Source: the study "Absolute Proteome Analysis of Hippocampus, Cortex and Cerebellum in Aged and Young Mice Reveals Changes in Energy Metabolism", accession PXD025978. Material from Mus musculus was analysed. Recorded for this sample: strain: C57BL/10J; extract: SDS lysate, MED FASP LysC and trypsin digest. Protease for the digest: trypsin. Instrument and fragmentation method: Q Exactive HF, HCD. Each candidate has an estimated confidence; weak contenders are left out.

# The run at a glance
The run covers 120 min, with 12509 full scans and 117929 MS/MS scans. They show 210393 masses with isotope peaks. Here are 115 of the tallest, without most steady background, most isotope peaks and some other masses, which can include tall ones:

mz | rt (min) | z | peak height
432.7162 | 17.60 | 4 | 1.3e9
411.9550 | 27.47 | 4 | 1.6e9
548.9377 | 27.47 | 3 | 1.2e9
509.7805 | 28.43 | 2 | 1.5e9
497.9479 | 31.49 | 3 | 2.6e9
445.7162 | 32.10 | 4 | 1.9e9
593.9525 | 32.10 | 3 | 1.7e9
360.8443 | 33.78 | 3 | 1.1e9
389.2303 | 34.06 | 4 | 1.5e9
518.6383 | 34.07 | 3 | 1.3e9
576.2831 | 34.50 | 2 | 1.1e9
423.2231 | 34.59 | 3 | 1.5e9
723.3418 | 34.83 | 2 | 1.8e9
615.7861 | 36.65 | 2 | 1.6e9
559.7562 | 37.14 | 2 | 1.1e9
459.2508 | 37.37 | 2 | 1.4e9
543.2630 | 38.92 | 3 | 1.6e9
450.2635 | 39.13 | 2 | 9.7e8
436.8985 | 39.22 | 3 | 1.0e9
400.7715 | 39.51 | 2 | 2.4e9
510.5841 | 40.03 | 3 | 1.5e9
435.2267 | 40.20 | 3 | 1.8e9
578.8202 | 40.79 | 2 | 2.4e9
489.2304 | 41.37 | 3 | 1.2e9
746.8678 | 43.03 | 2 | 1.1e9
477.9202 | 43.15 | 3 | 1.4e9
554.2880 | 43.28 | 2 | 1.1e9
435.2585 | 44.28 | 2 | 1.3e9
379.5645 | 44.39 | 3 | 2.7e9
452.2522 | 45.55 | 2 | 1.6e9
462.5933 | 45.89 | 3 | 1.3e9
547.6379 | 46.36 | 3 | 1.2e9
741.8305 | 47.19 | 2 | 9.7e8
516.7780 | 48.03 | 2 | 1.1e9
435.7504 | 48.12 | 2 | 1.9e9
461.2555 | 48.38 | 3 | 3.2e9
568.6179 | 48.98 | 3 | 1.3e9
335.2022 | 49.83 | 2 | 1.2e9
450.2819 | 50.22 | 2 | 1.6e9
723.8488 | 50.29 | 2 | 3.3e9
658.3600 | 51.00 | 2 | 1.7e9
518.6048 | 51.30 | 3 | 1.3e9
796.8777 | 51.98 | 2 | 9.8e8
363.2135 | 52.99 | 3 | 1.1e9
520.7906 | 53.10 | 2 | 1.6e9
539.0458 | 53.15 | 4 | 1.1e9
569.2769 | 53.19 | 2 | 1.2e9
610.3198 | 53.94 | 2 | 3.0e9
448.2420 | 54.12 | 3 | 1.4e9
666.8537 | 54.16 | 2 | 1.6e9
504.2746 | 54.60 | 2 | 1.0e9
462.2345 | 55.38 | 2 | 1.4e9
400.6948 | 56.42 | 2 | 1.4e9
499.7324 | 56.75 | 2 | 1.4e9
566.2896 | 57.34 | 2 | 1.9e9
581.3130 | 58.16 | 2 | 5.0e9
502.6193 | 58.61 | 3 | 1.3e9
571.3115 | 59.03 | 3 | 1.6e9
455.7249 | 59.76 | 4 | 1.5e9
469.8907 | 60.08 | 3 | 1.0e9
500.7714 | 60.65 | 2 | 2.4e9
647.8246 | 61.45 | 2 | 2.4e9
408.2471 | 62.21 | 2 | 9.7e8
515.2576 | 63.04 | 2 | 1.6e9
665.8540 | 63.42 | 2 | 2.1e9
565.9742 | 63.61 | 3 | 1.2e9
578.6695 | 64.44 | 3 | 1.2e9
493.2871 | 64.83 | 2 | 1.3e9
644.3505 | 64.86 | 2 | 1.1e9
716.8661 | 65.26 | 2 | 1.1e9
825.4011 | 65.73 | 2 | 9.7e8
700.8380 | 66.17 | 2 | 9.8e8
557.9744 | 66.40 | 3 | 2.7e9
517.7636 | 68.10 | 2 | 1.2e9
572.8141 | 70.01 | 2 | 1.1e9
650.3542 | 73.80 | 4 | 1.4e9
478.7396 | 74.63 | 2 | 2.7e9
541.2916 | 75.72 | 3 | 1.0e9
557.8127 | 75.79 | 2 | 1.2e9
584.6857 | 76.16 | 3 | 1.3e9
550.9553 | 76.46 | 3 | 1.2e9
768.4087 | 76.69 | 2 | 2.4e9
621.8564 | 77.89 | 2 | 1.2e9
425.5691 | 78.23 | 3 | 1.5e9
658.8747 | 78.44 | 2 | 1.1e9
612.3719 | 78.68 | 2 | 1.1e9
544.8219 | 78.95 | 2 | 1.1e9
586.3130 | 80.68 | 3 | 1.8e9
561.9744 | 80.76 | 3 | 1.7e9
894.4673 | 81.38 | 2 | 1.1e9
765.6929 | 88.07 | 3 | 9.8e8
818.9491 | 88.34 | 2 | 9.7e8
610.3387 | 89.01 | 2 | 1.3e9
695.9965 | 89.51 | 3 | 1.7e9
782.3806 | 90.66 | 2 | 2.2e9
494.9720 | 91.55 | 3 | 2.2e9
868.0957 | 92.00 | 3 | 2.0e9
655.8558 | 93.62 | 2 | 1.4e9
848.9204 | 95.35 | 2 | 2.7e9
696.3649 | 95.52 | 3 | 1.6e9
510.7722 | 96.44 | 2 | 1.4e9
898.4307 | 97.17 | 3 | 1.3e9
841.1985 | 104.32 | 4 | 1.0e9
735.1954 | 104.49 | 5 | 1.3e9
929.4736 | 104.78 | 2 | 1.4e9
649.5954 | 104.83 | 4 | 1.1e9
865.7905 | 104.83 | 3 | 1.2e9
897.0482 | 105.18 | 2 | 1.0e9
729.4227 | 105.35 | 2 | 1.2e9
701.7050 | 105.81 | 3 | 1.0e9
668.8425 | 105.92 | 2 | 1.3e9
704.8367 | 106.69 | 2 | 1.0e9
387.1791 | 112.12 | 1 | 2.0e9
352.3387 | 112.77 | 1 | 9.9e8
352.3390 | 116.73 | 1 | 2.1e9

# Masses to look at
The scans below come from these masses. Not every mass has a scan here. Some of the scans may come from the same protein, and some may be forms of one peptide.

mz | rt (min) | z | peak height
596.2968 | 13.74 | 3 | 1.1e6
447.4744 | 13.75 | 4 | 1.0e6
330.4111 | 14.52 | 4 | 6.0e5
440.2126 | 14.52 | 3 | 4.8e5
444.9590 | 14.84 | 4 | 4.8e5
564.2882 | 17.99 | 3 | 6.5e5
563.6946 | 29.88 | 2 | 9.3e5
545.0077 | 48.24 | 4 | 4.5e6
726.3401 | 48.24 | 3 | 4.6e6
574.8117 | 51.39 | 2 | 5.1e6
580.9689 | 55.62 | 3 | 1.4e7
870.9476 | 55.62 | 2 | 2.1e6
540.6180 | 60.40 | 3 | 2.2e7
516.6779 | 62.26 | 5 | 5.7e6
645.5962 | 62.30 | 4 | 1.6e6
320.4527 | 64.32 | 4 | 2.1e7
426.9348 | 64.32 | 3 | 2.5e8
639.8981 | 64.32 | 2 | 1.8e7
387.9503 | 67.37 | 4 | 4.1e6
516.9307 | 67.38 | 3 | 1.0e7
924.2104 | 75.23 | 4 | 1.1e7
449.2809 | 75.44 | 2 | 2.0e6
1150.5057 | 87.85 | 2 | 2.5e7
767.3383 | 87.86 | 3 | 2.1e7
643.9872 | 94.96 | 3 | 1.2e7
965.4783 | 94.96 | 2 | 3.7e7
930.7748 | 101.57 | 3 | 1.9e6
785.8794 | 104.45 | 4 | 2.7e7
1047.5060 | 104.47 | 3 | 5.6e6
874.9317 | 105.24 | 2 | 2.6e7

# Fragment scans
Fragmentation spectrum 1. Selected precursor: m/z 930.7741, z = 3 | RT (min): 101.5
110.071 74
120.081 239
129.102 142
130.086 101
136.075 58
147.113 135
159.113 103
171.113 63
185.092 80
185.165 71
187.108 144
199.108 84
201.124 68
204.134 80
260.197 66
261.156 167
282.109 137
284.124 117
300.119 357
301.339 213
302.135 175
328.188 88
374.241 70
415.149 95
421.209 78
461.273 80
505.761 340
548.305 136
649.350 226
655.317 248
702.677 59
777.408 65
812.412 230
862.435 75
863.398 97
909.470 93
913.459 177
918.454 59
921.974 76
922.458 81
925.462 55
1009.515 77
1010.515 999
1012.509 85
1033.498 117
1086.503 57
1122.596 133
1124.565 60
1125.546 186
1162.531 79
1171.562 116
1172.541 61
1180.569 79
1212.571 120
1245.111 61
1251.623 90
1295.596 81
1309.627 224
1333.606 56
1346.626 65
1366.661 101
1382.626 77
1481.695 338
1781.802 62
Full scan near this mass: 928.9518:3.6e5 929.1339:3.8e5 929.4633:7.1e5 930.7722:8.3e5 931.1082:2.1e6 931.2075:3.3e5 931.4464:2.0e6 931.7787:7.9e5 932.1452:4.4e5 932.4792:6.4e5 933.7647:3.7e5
Marked peaks: 147.113: y1 +K; 204.134: y2 +G; 261.156: y3 +G; 374.241: y4 +L; 461.273: y5 +S; 548.305: y6 +S; 649.350: y7 +T; 812.412: y8 +Y; 913.459: y9 +T; 1010.515: y10 +P; 505.761: y10²⁺; 1125.546: y11 +D; 1212.571: y12 +S; 1309.627: y13 +P; 655.317: y13²⁺; 1781.802: y17; 1086.503: y20²⁺ +SRF; 1171.562: y22²⁺ +GL; 1245.111: y23²⁺ +F; 187.108: b2 +VS; 302.135: b3 +D; 862.435: b8; 1009.515: b9 +F; 1122.596: b10 +L; 1251.623: b11 +E; 1366.661: b12 +D; 1481.695: b13 +D; 129.102: y1-H2O; 130.086: y1-NH3; 284.124: b3-H2O; 159.113: a2; 171.113: internal-GL; 185.092: internal-PS; 199.108: internal-PT; 201.124: internal-LS; 282.109: internal-DPS-H2O; 300.119: internal-DPS; 415.149: internal-DDPS; 120.081: imm F; 136.075: imm Y
Proposed sequence: VSDFGLSRFLEDDPSDPTYTSSLGGK
Certainty: firm, 99%
Source protein: Ephrin type-B receptor 3 (Ephb3, P54754)

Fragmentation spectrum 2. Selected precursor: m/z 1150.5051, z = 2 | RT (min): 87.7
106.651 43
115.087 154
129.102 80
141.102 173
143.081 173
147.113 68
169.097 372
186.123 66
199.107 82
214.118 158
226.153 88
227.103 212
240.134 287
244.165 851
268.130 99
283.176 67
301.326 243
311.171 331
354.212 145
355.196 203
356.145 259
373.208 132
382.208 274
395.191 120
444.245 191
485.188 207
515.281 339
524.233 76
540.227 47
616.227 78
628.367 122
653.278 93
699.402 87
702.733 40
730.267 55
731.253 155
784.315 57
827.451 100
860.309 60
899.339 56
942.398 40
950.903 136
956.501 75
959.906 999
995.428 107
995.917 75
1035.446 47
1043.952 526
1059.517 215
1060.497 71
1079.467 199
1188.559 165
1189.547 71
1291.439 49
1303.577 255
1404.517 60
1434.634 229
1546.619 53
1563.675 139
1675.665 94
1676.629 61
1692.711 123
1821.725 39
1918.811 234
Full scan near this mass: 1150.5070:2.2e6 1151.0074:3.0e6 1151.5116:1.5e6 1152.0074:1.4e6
Marked peaks: 147.113: y1 +K; 244.165: y2 +P; 373.208: y3 +E; 444.245: y4 +A; 515.281: y5 +A; 628.367: y6 +L; 699.402: y7 +A; 956.501: y9 +EQ; 1059.517: y10 +C; 1188.559: y11 +E; 1303.577: y12 +D; 1434.634: y13 +M; 1563.675: y14 +E; 1692.711: y15 +E; 1918.811: y17 +PE; 959.906: y17²⁺; 995.428: y18²⁺ +A; 1043.952: y19²⁺ +P; 1079.467: y20²⁺ +A; 143.081: b2 +AA; 214.118: b3 +A; 311.171: b4 +P; 382.208: b5 +A; 129.102: y1-H2O; 226.153: y2-H2O; 355.196: y3-H2O; 950.903: y17-H2O²⁺; 1035.446: y19-NH3²⁺; 115.087: a2; 186.123: a3; 283.176: a4; 354.212: a5; 141.102: internal-AP-CO; 169.097: internal-AP; 199.107: internal-PE-CO; 227.103: internal-PE; 240.134: internal-AAP; 356.145: internal-PEE; 395.191: internal-PAPE; 485.188: internal-PEEE; 524.233: internal-PAPEE; 616.227: internal-PEEEM; 653.278: internal-PAPEEE; 731.253: internal-PEEEMD
Proposed sequence: AAAPAPEEEMDECEQALAAEPK
Certainty: firm, 99%
Source protein: Elongation factor 1-gamma (Eef1g, Q9D8N0)

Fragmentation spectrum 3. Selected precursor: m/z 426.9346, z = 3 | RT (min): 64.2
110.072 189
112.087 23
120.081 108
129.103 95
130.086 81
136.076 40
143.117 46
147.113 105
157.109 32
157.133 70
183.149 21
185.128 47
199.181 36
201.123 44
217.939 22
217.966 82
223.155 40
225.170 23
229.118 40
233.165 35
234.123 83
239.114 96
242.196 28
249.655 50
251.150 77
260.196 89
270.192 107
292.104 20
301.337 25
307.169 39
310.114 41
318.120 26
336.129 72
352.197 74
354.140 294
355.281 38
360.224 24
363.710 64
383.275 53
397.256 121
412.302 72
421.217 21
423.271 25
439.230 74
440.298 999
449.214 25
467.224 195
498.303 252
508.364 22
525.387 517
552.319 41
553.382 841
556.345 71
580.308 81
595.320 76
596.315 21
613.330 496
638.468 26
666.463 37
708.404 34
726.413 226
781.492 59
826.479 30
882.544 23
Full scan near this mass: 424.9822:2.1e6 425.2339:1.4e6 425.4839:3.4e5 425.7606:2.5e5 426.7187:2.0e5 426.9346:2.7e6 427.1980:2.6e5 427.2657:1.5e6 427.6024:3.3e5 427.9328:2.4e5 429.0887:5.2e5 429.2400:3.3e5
Marked peaks: 147.113: y1 +K; 260.196: y2 +L; 397.256: y3 +H; 498.303: y4 +T; 249.655: y4²⁺; 613.330: y5 +D; 307.169: y5²⁺; 726.413: y6 +L; 363.710: y6²⁺; 270.192: b2 +RI; 383.275: b3 +L; 440.298: b4 +G; 553.382: b5 +L; 666.463: b6 +L; 781.492: b7 +D; 882.544: b8 +T; 129.103: y1-H2O; 130.086: y1-NH3; 595.320: y5-H2O; 708.404: y6-H2O; 423.271: b4-NH3; 242.196: a2; 355.281: a3; 412.302: a4; 525.387: a5; 638.468: a6; 201.123: internal-LD-CO; 223.155: internal-HL-CO; 229.118: internal-LD; 239.114: internal-TH; 251.150: internal-HL; 336.129: internal-DTH-H2O; 352.197: internal-THL; 354.140: internal-DTH; 467.224: internal-LDTH; 110.072: imm H; 112.087: imm R-NH3
Proposed sequence: RILGLLDTHLK
Certainty: firm, 99%
Source protein: Elongation factor 1-gamma (Eef1g, Q9D8N0)

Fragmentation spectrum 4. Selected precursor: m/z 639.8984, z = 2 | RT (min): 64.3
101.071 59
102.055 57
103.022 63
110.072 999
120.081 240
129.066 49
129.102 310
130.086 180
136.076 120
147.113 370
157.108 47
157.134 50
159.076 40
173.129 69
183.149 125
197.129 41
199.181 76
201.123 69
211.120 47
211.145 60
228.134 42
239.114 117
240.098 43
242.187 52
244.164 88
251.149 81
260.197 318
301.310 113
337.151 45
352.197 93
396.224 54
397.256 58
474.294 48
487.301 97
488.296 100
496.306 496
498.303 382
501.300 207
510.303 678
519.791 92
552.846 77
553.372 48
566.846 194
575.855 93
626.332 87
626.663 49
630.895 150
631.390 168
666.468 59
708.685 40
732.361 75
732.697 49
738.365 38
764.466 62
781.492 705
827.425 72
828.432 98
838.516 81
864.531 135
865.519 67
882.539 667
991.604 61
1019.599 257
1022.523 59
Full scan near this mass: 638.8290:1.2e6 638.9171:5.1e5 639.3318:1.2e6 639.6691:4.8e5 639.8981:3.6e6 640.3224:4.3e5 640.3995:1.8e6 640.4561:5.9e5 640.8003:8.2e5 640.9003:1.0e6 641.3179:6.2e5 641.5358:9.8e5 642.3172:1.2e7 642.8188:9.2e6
Same neutral mass as scan 3, at another charge and at about the same time. The peaks in common include scan 3's b6, b7, b8, y1, y2, y3 and y4.
Marked peaks: 147.113: y1 +K; 260.197: y2 +L; 397.256: y3 +H; 498.303: y4 +T; 666.468: b6; 781.492: b7 +D; 882.539: b8 +T; 1019.599: b9 +H; 510.303: b9²⁺; 566.846: b10²⁺ +L; 129.102: y1-H2O; 130.086: y1-NH3; 242.187: y2-H2O; 552.846: y10-H2O²⁺; 764.466: b7-NH3; 864.531: b8-H2O; 865.519: b8-NH3; 501.300: b9-H2O²⁺; 991.604: a9; 630.895: precursor-H2O²⁺; 631.390: precursor-NH3²⁺; 211.120: internal-TH-CO; 239.114: internal-TH; 251.149: internal-HL; 352.197: internal-THL; 110.072: imm H
Proposed sequence: RILGLLDTHLK
Certainty: firm, 99%
Source protein: Elongation factor 1-gamma (Eef1g, Q9D8N0)

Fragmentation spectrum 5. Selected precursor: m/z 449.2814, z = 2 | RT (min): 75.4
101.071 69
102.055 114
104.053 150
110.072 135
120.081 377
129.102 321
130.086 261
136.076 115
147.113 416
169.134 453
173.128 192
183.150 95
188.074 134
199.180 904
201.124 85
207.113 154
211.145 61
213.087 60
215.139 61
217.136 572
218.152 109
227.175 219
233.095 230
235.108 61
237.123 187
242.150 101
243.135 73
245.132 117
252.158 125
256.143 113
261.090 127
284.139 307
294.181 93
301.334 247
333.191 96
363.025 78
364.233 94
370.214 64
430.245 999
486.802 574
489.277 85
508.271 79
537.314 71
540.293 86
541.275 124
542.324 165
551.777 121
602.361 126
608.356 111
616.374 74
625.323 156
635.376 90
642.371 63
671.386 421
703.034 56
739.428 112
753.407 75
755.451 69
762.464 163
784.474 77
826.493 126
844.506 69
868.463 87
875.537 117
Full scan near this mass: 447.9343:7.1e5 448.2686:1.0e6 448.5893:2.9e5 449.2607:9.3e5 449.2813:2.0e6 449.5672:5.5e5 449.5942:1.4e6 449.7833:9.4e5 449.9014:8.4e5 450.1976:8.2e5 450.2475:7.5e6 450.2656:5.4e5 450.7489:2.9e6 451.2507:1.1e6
Marked peaks: 147.113: y1 +K; 333.191: y2 +W; 430.245: y3 +P; 671.386: y5 +LQ; 784.474: y6 +I; 227.175: b2 +LI; 129.102: y1-H2O; 130.086: y1-NH3; 540.293: y4-H2O; 541.275: y4-NH3; 199.180: a2; 101.071: imm Q
Proposed sequence: LILQPWK
Certainty: firm, 99%
Source protein: Tuftelin-interacting protein 11 (Tfip11, Q9ERA6)

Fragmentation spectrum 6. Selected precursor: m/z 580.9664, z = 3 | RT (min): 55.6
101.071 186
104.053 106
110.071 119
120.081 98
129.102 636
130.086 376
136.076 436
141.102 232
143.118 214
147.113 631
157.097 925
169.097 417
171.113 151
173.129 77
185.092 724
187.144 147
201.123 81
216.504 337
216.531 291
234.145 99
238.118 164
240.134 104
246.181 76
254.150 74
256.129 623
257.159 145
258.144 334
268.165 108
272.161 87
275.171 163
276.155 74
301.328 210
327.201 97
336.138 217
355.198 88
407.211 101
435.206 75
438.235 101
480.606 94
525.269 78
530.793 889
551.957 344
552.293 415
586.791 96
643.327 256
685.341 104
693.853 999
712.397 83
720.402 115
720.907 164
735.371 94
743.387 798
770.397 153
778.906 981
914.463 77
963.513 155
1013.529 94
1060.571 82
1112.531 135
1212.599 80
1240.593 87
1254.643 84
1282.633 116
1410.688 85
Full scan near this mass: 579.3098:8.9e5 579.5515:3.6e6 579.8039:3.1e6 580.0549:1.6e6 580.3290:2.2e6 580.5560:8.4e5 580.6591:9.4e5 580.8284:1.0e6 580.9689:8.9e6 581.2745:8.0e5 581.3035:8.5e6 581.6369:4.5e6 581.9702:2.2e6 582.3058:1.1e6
Marked peaks: 147.113: y1 +K; 275.171: y2 +Q; 438.235: y3 +Y; 525.269: y4 +S; 586.791: y9²⁺; 643.327: y10²⁺ +L; 693.853: y11²⁺ +T; 743.387: y12²⁺ +V; 778.906: y13²⁺ +A; 551.957: y14³⁺ +P; 185.092: b2 +SP; 256.129: b3 +A; 355.198: b4 +V; 129.102: y1-H2O; 130.086: y1-NH3; 257.159: y2-H2O; 258.144: y2-NH3; 685.341: y11-NH3²⁺; 770.397: y13-NH3²⁺; 238.118: b3-H2O; 157.097: a2; 327.201: a4; 141.102: internal-PA-CO; 143.118: internal-AV-CO; 169.097: internal-PA; 171.113: internal-AV; 173.129: internal-VT-CO; 201.123: internal-VT; 254.150: internal-AVT-H2O; 268.165: internal-PAV; 272.161: internal-AVT; 101.071: imm Q; 120.081: imm F; 136.076: imm Y; 552.293: y14³⁺ isotope
Proposed sequence: SPAVTLNERFTSYQK
Certainty: firm, 99%
Source protein: Bcl-2-associated transcription factor 1 (Bclaf1, Q8K019)

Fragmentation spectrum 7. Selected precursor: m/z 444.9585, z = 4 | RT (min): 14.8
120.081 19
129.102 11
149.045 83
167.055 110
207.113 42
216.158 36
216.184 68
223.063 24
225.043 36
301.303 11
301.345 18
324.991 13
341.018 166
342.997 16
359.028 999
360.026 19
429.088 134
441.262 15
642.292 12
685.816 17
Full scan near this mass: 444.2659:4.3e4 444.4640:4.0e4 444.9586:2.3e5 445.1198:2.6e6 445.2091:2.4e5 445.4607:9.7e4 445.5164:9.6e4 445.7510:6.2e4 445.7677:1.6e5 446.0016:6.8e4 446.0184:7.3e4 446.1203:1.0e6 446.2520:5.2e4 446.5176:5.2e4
Marked peaks: 642.292: y11²⁺; 685.816: y12²⁺ +S; 129.102: y1-H2O; 207.113: a2; 120.081: imm F
Proposed sequence: SFATSSHRNTEEEGPK
Certainty: tentative, 60%
Lower-ranked matches: other - tentative, 40%
Source protein: Bcl-2-associated transcription factor 1 (Bclaf1, Q8K019), if the peptide is right

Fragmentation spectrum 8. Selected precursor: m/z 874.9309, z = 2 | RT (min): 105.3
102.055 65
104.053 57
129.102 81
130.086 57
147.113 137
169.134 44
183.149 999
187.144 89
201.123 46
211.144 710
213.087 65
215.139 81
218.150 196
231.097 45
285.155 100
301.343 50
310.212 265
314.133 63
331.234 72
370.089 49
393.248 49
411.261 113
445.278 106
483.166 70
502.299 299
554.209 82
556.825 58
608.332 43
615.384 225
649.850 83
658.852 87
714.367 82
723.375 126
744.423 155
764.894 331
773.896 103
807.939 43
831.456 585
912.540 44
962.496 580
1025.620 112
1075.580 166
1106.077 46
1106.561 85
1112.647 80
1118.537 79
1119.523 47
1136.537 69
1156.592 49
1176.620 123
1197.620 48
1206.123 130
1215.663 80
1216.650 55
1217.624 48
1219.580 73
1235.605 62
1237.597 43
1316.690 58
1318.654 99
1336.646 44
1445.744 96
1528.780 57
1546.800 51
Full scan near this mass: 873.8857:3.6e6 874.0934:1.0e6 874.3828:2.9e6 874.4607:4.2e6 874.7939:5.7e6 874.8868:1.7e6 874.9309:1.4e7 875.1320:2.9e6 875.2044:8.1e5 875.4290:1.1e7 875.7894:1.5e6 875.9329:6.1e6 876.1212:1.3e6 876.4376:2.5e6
Marked peaks: none made
Proposed sequence: no peptide assigned

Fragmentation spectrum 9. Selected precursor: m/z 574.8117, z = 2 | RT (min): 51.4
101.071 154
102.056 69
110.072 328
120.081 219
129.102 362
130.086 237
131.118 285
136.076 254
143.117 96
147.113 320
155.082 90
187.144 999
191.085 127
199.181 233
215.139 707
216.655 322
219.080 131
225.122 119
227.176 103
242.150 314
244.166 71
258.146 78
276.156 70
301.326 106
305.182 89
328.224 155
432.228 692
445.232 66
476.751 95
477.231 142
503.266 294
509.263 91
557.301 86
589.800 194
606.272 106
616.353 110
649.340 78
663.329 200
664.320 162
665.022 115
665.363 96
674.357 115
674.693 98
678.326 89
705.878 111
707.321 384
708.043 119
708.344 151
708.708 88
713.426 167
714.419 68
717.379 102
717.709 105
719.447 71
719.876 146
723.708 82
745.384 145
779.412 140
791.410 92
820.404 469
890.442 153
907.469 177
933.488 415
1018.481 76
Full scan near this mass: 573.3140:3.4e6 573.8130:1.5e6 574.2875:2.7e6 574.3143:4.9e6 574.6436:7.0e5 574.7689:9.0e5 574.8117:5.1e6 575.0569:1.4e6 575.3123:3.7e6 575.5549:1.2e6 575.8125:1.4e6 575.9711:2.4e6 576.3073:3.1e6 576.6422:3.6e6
Marked peaks: 147.113: y1 +K; 432.228: y4 +PGM; 503.266: y5 +A; 616.353: y6 +I; 779.412: y7 +Y; 907.469: y8 +Q; 242.150: b2 +LQ; 129.102: y1-H2O; 130.086: y1-NH3; 890.442: y8-NH3; 225.122: b2-NH3; 101.071: imm Q; 136.076: imm Y
Proposed sequence: LQQYIAPGMK
Certainty: firm, 99%
Source protein: Ephrin type-B receptor 3 (Ephb3, P54754)

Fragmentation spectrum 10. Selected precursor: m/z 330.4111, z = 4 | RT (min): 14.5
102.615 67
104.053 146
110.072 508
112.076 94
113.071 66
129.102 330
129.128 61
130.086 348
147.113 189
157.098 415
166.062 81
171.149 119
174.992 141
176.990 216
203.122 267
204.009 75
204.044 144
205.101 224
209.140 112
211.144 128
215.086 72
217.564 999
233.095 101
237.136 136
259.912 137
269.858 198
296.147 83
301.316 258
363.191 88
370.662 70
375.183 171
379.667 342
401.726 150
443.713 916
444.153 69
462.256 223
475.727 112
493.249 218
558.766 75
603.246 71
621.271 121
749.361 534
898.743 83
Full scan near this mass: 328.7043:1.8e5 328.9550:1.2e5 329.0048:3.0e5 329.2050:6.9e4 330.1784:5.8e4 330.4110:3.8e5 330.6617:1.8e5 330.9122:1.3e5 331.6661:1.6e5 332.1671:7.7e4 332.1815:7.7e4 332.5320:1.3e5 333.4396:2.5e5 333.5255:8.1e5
Marked peaks: 147.113: y1 +K; 749.361: y6; 375.183: y6²⁺; 443.713: y7²⁺ +H; 296.147: y7³⁺; 493.249: y8²⁺ +V; 558.766: y9²⁺ +M; 129.102: y1-H2O; 130.086: y1-NH3; 104.053: imm M; 110.072: imm H
Proposed sequence: TTMVHGERMEK
Certainty: firm, 99%
Source protein: Isoform 3 of Ankyrin-2 (Ank2, Q8C8R3-3) (or a close relative)

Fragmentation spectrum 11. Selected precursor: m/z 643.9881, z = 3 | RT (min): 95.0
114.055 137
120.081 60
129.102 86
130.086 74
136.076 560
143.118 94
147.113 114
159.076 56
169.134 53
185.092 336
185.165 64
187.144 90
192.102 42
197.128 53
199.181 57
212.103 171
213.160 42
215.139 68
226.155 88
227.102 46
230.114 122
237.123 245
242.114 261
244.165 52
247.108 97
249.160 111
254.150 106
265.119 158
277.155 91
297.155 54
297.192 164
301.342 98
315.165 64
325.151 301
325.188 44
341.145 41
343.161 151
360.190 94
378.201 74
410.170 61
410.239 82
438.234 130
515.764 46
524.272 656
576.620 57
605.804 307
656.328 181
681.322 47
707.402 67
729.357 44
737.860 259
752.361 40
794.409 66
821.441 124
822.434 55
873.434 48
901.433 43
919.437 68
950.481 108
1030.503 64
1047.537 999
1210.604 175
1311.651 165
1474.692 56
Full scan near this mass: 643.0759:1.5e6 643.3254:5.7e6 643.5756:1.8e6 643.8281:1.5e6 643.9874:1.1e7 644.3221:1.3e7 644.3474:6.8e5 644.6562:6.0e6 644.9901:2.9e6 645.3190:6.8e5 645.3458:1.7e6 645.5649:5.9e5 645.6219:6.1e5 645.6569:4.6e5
Marked peaks: 147.113: y1 +K; 707.402: y5; 821.441: y6 +N; 950.481: y7 +E; 1047.537: y8 +P; 524.272: y8²⁺; 1210.604: y9 +Y; 605.804: y9²⁺; 1311.651: y10 +T; 656.328: y10²⁺; 737.860: y11²⁺ +Y; 794.409: y12²⁺ +L; 873.434: y14²⁺ +GT; 114.055: b1 +[+42.0106]-A; 185.092: b2 +A; 242.114: b3 +G; 343.161: b4 +T; 129.102: y1-H2O; 130.086: y1-NH3; 277.155: y2-NH3; 1030.503: y8-NH3; 515.764: y8-NH3²⁺; 325.151: b4-H2O; 438.234: b5-H2O; 315.165: a4; 159.076: internal-GT; 187.144: internal-TL-CO; 197.128: internal-TL-H2O; 212.103: internal-AGT-H2O; 215.139: internal-TL; 227.102: internal-PE; 230.114: internal-AGT; 237.123: internal-YT-CO; 247.108: internal-YT-H2O; 265.119: internal-YT; 341.145: internal-PEN; 360.190: internal-TLY-H2O; 378.201: internal-TLY; 120.081: imm F; 136.076: imm Y
Proposed sequence: [+42.0106]-AAGTLYTYPENWRAFK
Certainty: firm, 99%
Source protein: Elongation factor 1-gamma (Eef1g, Q9D8N0)

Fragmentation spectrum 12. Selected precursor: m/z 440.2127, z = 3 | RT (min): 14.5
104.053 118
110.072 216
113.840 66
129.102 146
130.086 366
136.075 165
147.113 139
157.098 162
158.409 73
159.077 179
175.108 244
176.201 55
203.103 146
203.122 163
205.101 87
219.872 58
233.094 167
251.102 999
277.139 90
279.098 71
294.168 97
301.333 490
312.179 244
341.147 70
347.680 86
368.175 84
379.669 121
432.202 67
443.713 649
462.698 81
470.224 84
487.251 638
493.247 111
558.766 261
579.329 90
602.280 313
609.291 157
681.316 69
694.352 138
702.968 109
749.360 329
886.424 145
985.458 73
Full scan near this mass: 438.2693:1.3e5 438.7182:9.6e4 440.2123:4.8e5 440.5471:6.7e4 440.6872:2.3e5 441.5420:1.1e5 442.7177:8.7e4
Same neutral mass as scan 10, at another charge and at about the same time. The peaks in common include scan 10's y1, y6, y7²⁺, y8²⁺ and y9²⁺.
Marked peaks: 147.113: y1 +K; 749.360: y6; 886.424: y7 +H; 443.713: y7²⁺; 493.247: y8²⁺ +V; 558.766: y9²⁺ +M; 609.291: y10²⁺ +T; 203.103: b2 +TT; 129.102: y1-H2O; 130.086: y1-NH3; 175.108: a2; 368.175: internal-MVH; 104.053: imm M; 110.072: imm H
Proposed sequence: TTMVHGERMEK
Certainty: firm, 99%
Source protein: Isoform 3 of Ankyrin-2 (Ank2, Q8C8R3-3) (or a close relative)

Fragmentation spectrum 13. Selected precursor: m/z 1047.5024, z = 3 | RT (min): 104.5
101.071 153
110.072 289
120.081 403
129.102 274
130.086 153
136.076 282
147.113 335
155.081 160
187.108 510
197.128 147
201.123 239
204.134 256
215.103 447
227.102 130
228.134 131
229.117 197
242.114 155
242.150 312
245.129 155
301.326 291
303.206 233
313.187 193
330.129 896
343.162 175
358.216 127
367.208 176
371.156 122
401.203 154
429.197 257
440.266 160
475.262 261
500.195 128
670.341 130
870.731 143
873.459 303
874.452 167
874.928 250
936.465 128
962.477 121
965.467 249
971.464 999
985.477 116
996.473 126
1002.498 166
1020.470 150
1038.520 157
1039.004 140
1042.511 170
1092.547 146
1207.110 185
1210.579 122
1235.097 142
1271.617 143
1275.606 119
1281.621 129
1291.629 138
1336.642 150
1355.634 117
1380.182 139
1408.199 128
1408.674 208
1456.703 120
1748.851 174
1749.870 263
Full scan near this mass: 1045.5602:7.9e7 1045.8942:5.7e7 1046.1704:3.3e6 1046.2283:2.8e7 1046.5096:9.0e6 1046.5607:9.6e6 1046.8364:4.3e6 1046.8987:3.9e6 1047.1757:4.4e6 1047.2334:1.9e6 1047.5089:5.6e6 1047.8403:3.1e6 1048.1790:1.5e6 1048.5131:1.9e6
Marked peaks: 147.113: y1 +K; 204.134: y2 +G; 303.206: y3 +V; 440.266: y4 +H; 873.459: y8; 1002.498: y9 +E; 1275.606: y11 +SW; 985.477: y16²⁺; 1092.547: y18²⁺ +TL; 1207.110: y20²⁺ +TQ; 1271.617: y21²⁺ +E; 1456.703: y25²⁺; 971.464: y25³⁺; 229.117: b2 +LD; 129.102: y1-H2O; 130.086: y1-NH3; 187.108: y2-NH3; 201.123: a2; 242.114: internal-PGS; 371.156: internal-PGSE; 500.195: internal-PGSEE; 101.071: imm Q; 110.072: imm H; 120.081: imm F; 136.076: imm Y
Proposed sequence: LDPGSEETQTLVREYFSWEGTFQHVGK
Certainty: good, 90%
Source protein: Elongation factor 1-gamma (Eef1g, Q9D8N0)

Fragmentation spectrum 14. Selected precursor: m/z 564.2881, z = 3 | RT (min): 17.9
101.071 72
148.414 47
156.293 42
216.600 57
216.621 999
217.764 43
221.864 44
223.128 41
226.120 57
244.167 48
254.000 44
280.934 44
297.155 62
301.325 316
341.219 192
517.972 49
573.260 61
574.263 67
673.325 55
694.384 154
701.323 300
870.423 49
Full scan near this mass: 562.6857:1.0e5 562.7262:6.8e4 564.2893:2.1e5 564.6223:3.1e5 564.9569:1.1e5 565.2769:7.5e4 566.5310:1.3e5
Marked peaks: 244.167: y2 +PK; 341.219: y3 +P; 694.384: y6 +PQQ; 573.260: b5; 701.323: b6 +Q; 673.325: a6; 297.155: internal-QPA; 101.071: imm Q
Proposed sequence: ARSEEQPAQPQQPPK
Certainty: good, 90%
Source protein: GRAM domain-containing protein 4 (Gramd4, Q8CB44)

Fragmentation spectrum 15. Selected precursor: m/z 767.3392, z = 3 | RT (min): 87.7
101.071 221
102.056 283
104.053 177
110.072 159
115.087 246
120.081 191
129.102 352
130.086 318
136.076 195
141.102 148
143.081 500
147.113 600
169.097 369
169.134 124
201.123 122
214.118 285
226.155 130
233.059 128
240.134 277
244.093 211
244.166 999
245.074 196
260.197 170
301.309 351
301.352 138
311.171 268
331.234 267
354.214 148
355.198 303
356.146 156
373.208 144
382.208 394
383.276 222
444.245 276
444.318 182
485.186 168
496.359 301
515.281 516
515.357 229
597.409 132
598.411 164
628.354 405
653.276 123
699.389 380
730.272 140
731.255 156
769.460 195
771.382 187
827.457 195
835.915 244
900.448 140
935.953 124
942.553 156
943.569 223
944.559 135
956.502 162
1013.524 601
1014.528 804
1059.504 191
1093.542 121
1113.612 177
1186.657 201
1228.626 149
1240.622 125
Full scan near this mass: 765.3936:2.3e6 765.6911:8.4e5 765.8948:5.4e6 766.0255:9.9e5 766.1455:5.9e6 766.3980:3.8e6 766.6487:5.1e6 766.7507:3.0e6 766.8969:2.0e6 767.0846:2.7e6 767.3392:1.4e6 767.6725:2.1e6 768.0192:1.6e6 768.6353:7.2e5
Same neutral mass as scan 2, in a different charge state and at about the same time. The peaks in common include that scan's b5, y1, y2, y3, y4, y5, y9 and y10.
Marked peaks: 147.113: y1 +K; 244.166: y2 +P; 373.208: y3 +E; 444.245: y4 +A; 515.281: y5 +A; 827.457: y8 +QAL; 956.502: y9 +E; 1059.504: y10 +C; 143.081: b2 +AA; 214.118: b3 +A; 311.171: b4 +P; 382.208: b5 +A; 129.102: y1-H2O; 130.086: y1-NH3; 226.155: y2-H2O; 355.198: y3-H2O; 115.087: a2; 354.214: a5; 240.134: internal-AAP; 356.146: internal-PEE; 485.186: internal-PEEE; 653.276: internal-PAPEEE; 731.255: internal-PEEEMD; 101.071: imm Q; 102.056: imm E; 104.053: imm M
Proposed sequence: AAAPAPEEEMDECEQALAAEPK
Certainty: firm, 99%
Source protein: Elongation factor 1-gamma (Eef1g, Q9D8N0)

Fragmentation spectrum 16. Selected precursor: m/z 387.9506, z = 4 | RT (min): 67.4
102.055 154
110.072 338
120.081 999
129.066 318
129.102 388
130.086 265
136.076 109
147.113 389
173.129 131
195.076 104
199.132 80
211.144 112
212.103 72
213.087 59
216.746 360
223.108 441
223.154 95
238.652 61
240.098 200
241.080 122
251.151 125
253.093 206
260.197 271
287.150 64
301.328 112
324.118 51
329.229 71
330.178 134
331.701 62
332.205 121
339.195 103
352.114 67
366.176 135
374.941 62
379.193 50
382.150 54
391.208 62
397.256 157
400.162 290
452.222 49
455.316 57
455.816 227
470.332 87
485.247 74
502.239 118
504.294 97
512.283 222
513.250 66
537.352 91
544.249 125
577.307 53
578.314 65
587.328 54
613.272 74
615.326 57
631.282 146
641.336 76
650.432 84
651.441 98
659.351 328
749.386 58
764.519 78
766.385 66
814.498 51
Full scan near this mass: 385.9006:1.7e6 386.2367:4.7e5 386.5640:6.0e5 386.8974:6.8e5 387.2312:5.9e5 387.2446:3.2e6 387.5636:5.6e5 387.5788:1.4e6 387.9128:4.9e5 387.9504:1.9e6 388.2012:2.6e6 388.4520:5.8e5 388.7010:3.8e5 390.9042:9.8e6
Marked peaks: 147.113: y1 +K; 260.197: y2 +I; 397.256: y3 +H; 199.132: y3²⁺; 512.283: y4 +D; 659.351: y5 +F; 330.178: y5²⁺; 339.195: y8³⁺ +RSI; 129.102: y1-H2O; 130.086: y1-NH3; 641.336: y5-H2O; 240.098: b2-H2O; 241.080: b2-NH3; 102.055: a1; 223.154: internal-HI-CO; 251.151: internal-HI; 253.093: internal-DH; 366.176: internal-DHI; 391.208: internal-FRS; 400.162: internal-FDH; 504.294: internal-FRSI; 513.250: internal-IFDH; 110.072: imm H; 120.081: imm F
Proposed sequence: EQEFRSIFDHIK
Certainty: firm, 99%
Source protein: Bcl-2-associated transcription factor 1 (Bclaf1, Q8K019)

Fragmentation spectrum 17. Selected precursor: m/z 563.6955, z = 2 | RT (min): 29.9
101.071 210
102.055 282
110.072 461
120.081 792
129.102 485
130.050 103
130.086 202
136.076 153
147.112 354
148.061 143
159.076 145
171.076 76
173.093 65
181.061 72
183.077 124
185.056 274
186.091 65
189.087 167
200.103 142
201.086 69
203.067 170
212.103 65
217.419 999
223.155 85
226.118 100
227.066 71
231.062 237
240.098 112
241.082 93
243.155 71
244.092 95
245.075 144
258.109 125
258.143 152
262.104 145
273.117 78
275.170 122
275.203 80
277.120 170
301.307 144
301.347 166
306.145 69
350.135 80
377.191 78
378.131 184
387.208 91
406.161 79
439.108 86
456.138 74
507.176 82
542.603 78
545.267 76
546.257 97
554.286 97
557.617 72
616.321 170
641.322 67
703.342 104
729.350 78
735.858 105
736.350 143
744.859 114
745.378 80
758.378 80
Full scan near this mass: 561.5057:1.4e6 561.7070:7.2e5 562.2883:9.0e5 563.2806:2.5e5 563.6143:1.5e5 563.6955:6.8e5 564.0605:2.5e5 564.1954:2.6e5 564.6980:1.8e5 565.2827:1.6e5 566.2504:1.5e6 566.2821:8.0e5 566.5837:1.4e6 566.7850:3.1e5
Marked peaks: 148.061: y1 +E; 262.104: y2 +N; 231.062: b2 +DD; 378.131: b3 +F; 507.176: b4 +E; 130.050: y1-H2O; 244.092: y2-H2O; 245.075: y2-NH3; 203.067: a2; 350.135: a3; 406.161: internal-FEE; 102.055: imm E; 120.081: imm F
Proposed sequence: DDFEEDNNE
Certainty: firm, 98%
Source protein: Isoform 3 of Ankyrin-2 (Ank2, Q8C8R3-3)

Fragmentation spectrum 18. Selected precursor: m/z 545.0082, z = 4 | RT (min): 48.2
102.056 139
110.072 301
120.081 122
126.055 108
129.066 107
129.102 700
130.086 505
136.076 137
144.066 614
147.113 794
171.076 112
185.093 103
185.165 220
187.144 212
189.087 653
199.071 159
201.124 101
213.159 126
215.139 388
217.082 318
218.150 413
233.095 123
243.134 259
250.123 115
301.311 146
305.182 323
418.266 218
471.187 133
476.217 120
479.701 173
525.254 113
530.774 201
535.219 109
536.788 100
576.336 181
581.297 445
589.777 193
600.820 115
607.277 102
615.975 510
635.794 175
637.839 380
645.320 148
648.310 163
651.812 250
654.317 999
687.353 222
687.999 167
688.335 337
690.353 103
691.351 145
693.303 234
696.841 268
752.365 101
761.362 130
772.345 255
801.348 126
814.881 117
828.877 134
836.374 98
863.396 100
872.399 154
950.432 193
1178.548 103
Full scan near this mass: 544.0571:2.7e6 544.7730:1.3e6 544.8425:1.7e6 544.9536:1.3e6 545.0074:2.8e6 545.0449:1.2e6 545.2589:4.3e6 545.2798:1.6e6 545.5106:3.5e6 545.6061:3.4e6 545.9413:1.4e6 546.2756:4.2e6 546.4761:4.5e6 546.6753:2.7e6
Marked peaks: 147.113: y1 +K; 218.150: y2 +A; 305.182: y3 +S; 418.266: y4 +L; 576.336: y6 +SA; 615.975: y17³⁺; 654.317: y18³⁺ +D; 687.999: y19³⁺ +T; 217.082: b2 +DT; 693.303: b12²⁺; 801.348: b14²⁺ +TD; 129.102: y1-H2O; 130.086: y1-NH3; 201.124: y2-NH3; 199.071: b2-H2O; 189.087: a2; 120.081: imm F; 136.076: imm Y; 688.335: y19³⁺ isotope
Proposed sequence: DTDSSYARRDAFTDSALSAK
Certainty: firm, 99%
Source protein: Ataxin-2 (Atxn2, O70305)

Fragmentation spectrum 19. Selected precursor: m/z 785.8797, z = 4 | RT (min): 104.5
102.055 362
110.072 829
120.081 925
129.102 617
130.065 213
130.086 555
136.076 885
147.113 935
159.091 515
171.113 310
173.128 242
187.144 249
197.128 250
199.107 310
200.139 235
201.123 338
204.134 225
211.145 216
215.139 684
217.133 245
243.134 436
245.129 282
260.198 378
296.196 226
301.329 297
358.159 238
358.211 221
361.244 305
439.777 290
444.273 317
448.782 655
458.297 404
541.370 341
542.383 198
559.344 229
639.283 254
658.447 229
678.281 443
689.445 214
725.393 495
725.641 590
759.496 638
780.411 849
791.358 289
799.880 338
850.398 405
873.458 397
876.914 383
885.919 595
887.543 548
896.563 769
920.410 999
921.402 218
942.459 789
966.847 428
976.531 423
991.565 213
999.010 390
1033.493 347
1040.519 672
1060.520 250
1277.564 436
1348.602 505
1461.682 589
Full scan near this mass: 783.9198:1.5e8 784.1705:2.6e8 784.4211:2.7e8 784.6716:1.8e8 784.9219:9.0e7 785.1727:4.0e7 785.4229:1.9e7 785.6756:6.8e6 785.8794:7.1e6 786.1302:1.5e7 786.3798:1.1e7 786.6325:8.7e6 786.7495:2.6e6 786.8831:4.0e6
The same neutral mass as scan 13, at another charge and at about the same time. Shared peaks include scan 13's y1, y2 and y8.
Marked peaks: 147.113: y1 +K; 204.134: y2 +G; 873.458: y8; 129.102: y1-H2O; 130.086: y1-NH3; 1033.493: y17-NH3²⁺; 201.123: a2; 102.055: imm E; 110.072: imm H; 120.081: imm F; 136.076: imm Y; 159.091: imm W
Proposed sequence: LDPGSEETQTLVREYFSWEGTFQHVGK
Certainty: tentative, 60%
Lower-ranked matches: other - tentative, 40%
Source protein: Elongation factor 1-gamma (Eef1g, Q9D8N0), if the peptide is right
Looks chimeric with: RYNEDLELEDAIHTAILTLK (3+, m/z 786.42): 260.198: y2; 361.244: y3; 658.447: y6; 678.281: b5; 759.496: y7; 896.563: y8; 920.410: b7; 1277.564: b10; 1348.602: b11; 1461.682: b12

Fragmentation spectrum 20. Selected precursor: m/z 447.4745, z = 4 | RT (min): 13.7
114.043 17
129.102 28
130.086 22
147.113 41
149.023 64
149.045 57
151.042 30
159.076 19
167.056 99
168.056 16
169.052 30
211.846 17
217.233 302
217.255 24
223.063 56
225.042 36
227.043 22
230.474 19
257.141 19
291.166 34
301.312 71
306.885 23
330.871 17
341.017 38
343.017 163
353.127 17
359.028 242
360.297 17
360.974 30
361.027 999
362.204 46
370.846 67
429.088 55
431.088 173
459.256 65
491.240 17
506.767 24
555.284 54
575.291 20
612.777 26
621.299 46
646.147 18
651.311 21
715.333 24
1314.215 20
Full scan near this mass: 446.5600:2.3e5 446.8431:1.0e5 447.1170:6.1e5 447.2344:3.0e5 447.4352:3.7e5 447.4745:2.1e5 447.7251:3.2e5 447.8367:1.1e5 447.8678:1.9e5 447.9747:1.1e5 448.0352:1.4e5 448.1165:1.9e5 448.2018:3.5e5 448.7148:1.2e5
Marked peaks: 147.113: y1 +K; 291.166: y3 +GS; 362.204: y4 +A; 459.256: y5 +P; 715.333: b6; 621.299: b10²⁺; 129.102: y1-H2O; 130.086: y1-NH3; 491.240: b8-H2O²⁺; 555.284: b9-H2O²⁺
Proposed sequence: DSRLQDQRQNSPAGSK
Certainty: good, 90%
Source protein: Ataxin-2 (Atxn2, O70305)

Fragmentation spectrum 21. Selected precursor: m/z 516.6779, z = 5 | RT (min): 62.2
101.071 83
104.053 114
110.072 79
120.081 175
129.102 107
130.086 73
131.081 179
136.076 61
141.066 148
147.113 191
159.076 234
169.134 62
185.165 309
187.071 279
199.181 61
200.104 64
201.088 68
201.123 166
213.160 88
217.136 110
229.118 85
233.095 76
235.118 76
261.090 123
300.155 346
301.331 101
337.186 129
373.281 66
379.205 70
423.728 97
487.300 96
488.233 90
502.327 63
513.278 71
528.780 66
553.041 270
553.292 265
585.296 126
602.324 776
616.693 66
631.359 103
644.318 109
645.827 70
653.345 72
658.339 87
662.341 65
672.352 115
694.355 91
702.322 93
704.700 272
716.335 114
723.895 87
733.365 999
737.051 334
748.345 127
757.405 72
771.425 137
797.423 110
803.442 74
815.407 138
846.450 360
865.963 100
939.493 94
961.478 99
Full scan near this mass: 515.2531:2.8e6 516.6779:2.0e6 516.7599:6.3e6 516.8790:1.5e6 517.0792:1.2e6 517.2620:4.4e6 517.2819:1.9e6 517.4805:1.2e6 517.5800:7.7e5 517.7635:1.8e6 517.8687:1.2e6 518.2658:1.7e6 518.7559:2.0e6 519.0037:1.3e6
Marked peaks: 147.113: y1 +K; 631.359: y10²⁺; 723.895: y12²⁺ +GQ; 797.423: y13²⁺ +F; 865.963: y14²⁺ +H; 939.493: y15²⁺ +F; 672.352: y16³⁺ +H; 704.700: y17³⁺ +P; 737.051: y18³⁺ +P; 213.160: b2 +VL; 129.102: y1-H2O; 130.086: y1-NH3; 185.165: a2; 513.278: precursor-NH3⁵⁺; 101.071: imm Q; 110.072: imm H; 120.081: imm F
Proposed sequence: VLSAPPHFHFGQTNRTPEFLRK
Certainty: good, 90%
Source protein: Elongation factor 1-gamma (Eef1g, Q9D8N0)

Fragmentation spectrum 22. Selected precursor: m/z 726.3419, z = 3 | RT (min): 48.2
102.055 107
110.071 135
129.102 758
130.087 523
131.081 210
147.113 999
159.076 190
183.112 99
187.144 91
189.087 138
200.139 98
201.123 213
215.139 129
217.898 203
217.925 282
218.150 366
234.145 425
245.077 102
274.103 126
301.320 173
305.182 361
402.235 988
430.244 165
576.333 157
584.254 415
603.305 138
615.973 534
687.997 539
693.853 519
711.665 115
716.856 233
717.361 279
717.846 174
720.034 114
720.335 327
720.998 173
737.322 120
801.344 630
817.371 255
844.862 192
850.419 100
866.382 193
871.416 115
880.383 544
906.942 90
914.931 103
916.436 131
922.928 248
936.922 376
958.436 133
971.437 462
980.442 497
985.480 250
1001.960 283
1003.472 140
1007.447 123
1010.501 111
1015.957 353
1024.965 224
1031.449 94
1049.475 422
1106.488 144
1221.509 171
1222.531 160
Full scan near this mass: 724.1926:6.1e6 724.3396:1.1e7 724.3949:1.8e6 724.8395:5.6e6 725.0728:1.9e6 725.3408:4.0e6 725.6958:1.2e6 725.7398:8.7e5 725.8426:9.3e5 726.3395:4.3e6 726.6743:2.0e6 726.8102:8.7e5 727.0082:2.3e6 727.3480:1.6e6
Same neutral mass as scan 18, in a different charge state and at about the same time. The peaks in common include that scan's b14²⁺, y1, y2, y3, y6, y17³⁺ and y19³⁺.
Marked peaks: 147.113: y1 +K; 218.150: y2 +A; 305.182: y3 +S; 576.333: y6 +SAL; 615.973: y17³⁺; 687.997: y19³⁺ +TD; 584.254: b10²⁺; 801.344: b14²⁺; 844.862: b15²⁺ +S; 880.383: b16²⁺ +A; 936.922: b17²⁺ +L; 980.442: b18²⁺ +S; 1015.957: b19²⁺ +A; 129.102: y1-H2O; 130.087: y1-NH3; 200.139: y2-H2O; 201.123: y2-NH3; 1221.509: b11-NH3; 971.437: b18-H2O²⁺; 1007.447: b19-NH3²⁺; 189.087: a2; 720.335: precursor-H2O³⁺; 131.081: internal-SA-CO; 159.076: internal-SA; 274.103: internal-DSA
Proposed sequence: DTDSSYARRDAFTDSALSAK
Certainty: good, 90%
Source protein: Ataxin-2 (Atxn2, O70305)

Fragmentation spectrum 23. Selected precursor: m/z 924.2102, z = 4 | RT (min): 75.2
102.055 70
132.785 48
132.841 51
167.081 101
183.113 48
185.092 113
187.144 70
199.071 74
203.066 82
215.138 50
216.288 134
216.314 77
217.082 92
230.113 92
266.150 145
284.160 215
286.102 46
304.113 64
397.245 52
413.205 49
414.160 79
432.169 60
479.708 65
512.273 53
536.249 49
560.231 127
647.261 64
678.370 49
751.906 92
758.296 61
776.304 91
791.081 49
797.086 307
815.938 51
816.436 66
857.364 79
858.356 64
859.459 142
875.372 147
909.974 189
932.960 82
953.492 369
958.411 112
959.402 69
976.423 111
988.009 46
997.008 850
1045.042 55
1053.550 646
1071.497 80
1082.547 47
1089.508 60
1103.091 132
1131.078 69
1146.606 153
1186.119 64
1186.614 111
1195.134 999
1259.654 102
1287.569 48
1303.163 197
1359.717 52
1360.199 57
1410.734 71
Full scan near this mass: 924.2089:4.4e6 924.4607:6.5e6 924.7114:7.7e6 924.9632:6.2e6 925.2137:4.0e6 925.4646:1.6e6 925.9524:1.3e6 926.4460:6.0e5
Marked peaks: 678.370: y12²⁺; 751.906: y13²⁺ +F; 815.938: y14²⁺ +Q; 859.459: y15²⁺ +S; 909.974: y16²⁺ +T; 953.492: y17²⁺ +S; 997.008: y18²⁺ +S; 1053.550: y19²⁺ +L; 1103.091: y20²⁺ +V; 1146.606: y21²⁺ +S; 1195.134: y22²⁺ +P; 797.086: y22³⁺; 1259.654: y23²⁺ +E; 1303.163: y24²⁺ +S; 1359.717: y25²⁺ +L; 203.066: b2 +SD; 304.113: b3 +T; 432.169: b4 +Q; 560.231: b5 +Q; 647.261: b6 +S; 776.304: b7 +E; 875.372: b8 +V; 976.423: b9 +T; 1089.508: b10 +L; 988.009: y18-H2O²⁺; 1045.042: y19-NH3²⁺; 1186.119: y22-H2O²⁺; 1186.614: y22-NH3²⁺; 286.102: b3-H2O; 414.160: b4-H2O; 758.296: b7-H2O; 857.364: b8-H2O; 858.356: b8-NH3; 958.411: b9-H2O; 959.402: b9-NH3; 1071.497: b10-H2O; 1287.569: b12-H2O; 167.081: internal-PS-H2O; 185.092: internal-PS; 187.144: internal-TL-CO; 199.071: internal-DT-H2O; 215.138: internal-TL; 217.082: internal-DT; 230.113: internal-TQ; 266.150: internal-PSV-H2O; 284.160: internal-PSV; 397.245: internal-PSVL; 413.205: internal-EPSV; 102.055: imm E; 816.436: y14²⁺ isotope
Proposed sequence: SDTQQSEVTLSEPSVLSSTSQFQAEPVEGRRVSK
Certainty: firm, 99%
Source protein: Isoform 3 of Ankyrin-2 (Ank2, Q8C8R3-3) (or a close relative)

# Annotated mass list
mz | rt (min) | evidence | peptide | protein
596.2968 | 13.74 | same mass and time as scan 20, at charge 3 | DSRLQDQRQNSPAGSK | Atxn2
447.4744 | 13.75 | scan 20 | DSRLQDQRQNSPAGSK | Atxn2
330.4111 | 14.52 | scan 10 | TTMVHGERMEK | Ank2 (or a close relative)
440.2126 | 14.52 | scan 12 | TTMVHGERMEK | Ank2 (or a close relative)
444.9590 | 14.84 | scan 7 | SFATSSHRNTEEEGPK (uncertain) | Bclaf1, if the peptide is right
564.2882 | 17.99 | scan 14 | ARSEEQPAQPQQPPK | Gramd4
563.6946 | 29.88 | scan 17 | DDFEEDNNE | Ank2
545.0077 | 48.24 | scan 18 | DTDSSYARRDAFTDSALSAK | Atxn2
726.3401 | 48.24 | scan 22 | DTDSSYARRDAFTDSALSAK | Atxn2
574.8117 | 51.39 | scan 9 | LQQYIAPGMK | Ephb3
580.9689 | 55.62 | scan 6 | SPAVTLNERFTSYQK | Bclaf1
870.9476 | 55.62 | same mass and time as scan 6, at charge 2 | SPAVTLNERFTSYQK | Bclaf1
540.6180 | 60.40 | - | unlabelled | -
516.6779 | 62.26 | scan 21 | VLSAPPHFHFGQTNRTPEFLRK | Eef1g
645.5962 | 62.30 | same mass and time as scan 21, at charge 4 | VLSAPPHFHFGQTNRTPEFLRK | Eef1g
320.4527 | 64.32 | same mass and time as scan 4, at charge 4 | RILGLLDTHLK | Eef1g
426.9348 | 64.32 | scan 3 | RILGLLDTHLK | Eef1g
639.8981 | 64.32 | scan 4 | RILGLLDTHLK | Eef1g
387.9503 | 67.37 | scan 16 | EQEFRSIFDHIK | Bclaf1
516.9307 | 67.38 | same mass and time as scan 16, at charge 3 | EQEFRSIFDHIK | Bclaf1
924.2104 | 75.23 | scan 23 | SDTQQSEVTLSEPSVLSSTSQFQAEPVEGRRVSK | Ank2 (or a close relative)
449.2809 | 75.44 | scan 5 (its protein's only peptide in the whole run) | LILQPWK | Tfip11 (rests on one peptide)
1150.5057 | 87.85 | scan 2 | AAAPAPEEEMDECEQALAAEPK | Eef1g
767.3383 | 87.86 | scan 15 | AAAPAPEEEMDECEQALAAEPK | Eef1g
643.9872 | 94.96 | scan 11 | [+42.0106]-AAGTLYTYPENWRAFK | Eef1g
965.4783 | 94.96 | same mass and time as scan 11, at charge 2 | [+42.0106]-AAGTLYTYPENWRAFK | Eef1g
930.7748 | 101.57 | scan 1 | VSDFGLSRFLEDDPSDPTYTSSLGGK | Ephb3
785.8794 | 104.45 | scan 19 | LDPGSEETQTLVREYFSWEGTFQHVGK (uncertain) | Eef1g, if the peptide is right
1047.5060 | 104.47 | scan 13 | LDPGSEETQTLVREYFSWEGTFQHVGK | Eef1g
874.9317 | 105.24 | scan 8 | unlabelled | -

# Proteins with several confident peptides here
- Scans 1 and 9: 2 peptides of Ephrin type-B receptor 3 (Ephb3, P54754). These scans cover residues 592-601 and 769-794 of its 993 residues.
- Scans 2, 3, 4, 11, 13, 15 and 21: 5 peptides of Elongation factor 1-gamma (Eef1g, Q9D8N0). These scans cover residues 2-17, 31-52, 137-147, 254-275 and 402-428 of its 437 residues. Scan 19 may belong here too.
- Scans 6 and 16: 2 peptides of Bcl-2-associated transcription factor 1 (Bclaf1, Q8K019). These scans cover residues 580-591 and 621-635 of its 919 residues. Scan 7 may belong here too.
- Scans 10, 12, 17 and 23: 3 peptides of Isoform 3 of Ankyrin-2 (Ank2, Q8C8R3-3). These scans cover residues 979-1012, 1016-1026 and 1042-1050 of its 1050 residues. 2 of the peptides could also come from a close relative.
- Scans 18, 20 and 22: 2 peptides of Ataxin-2 (Atxn2, O70305). These scans cover residues 312-331 and 717-732 of its 1285 residues.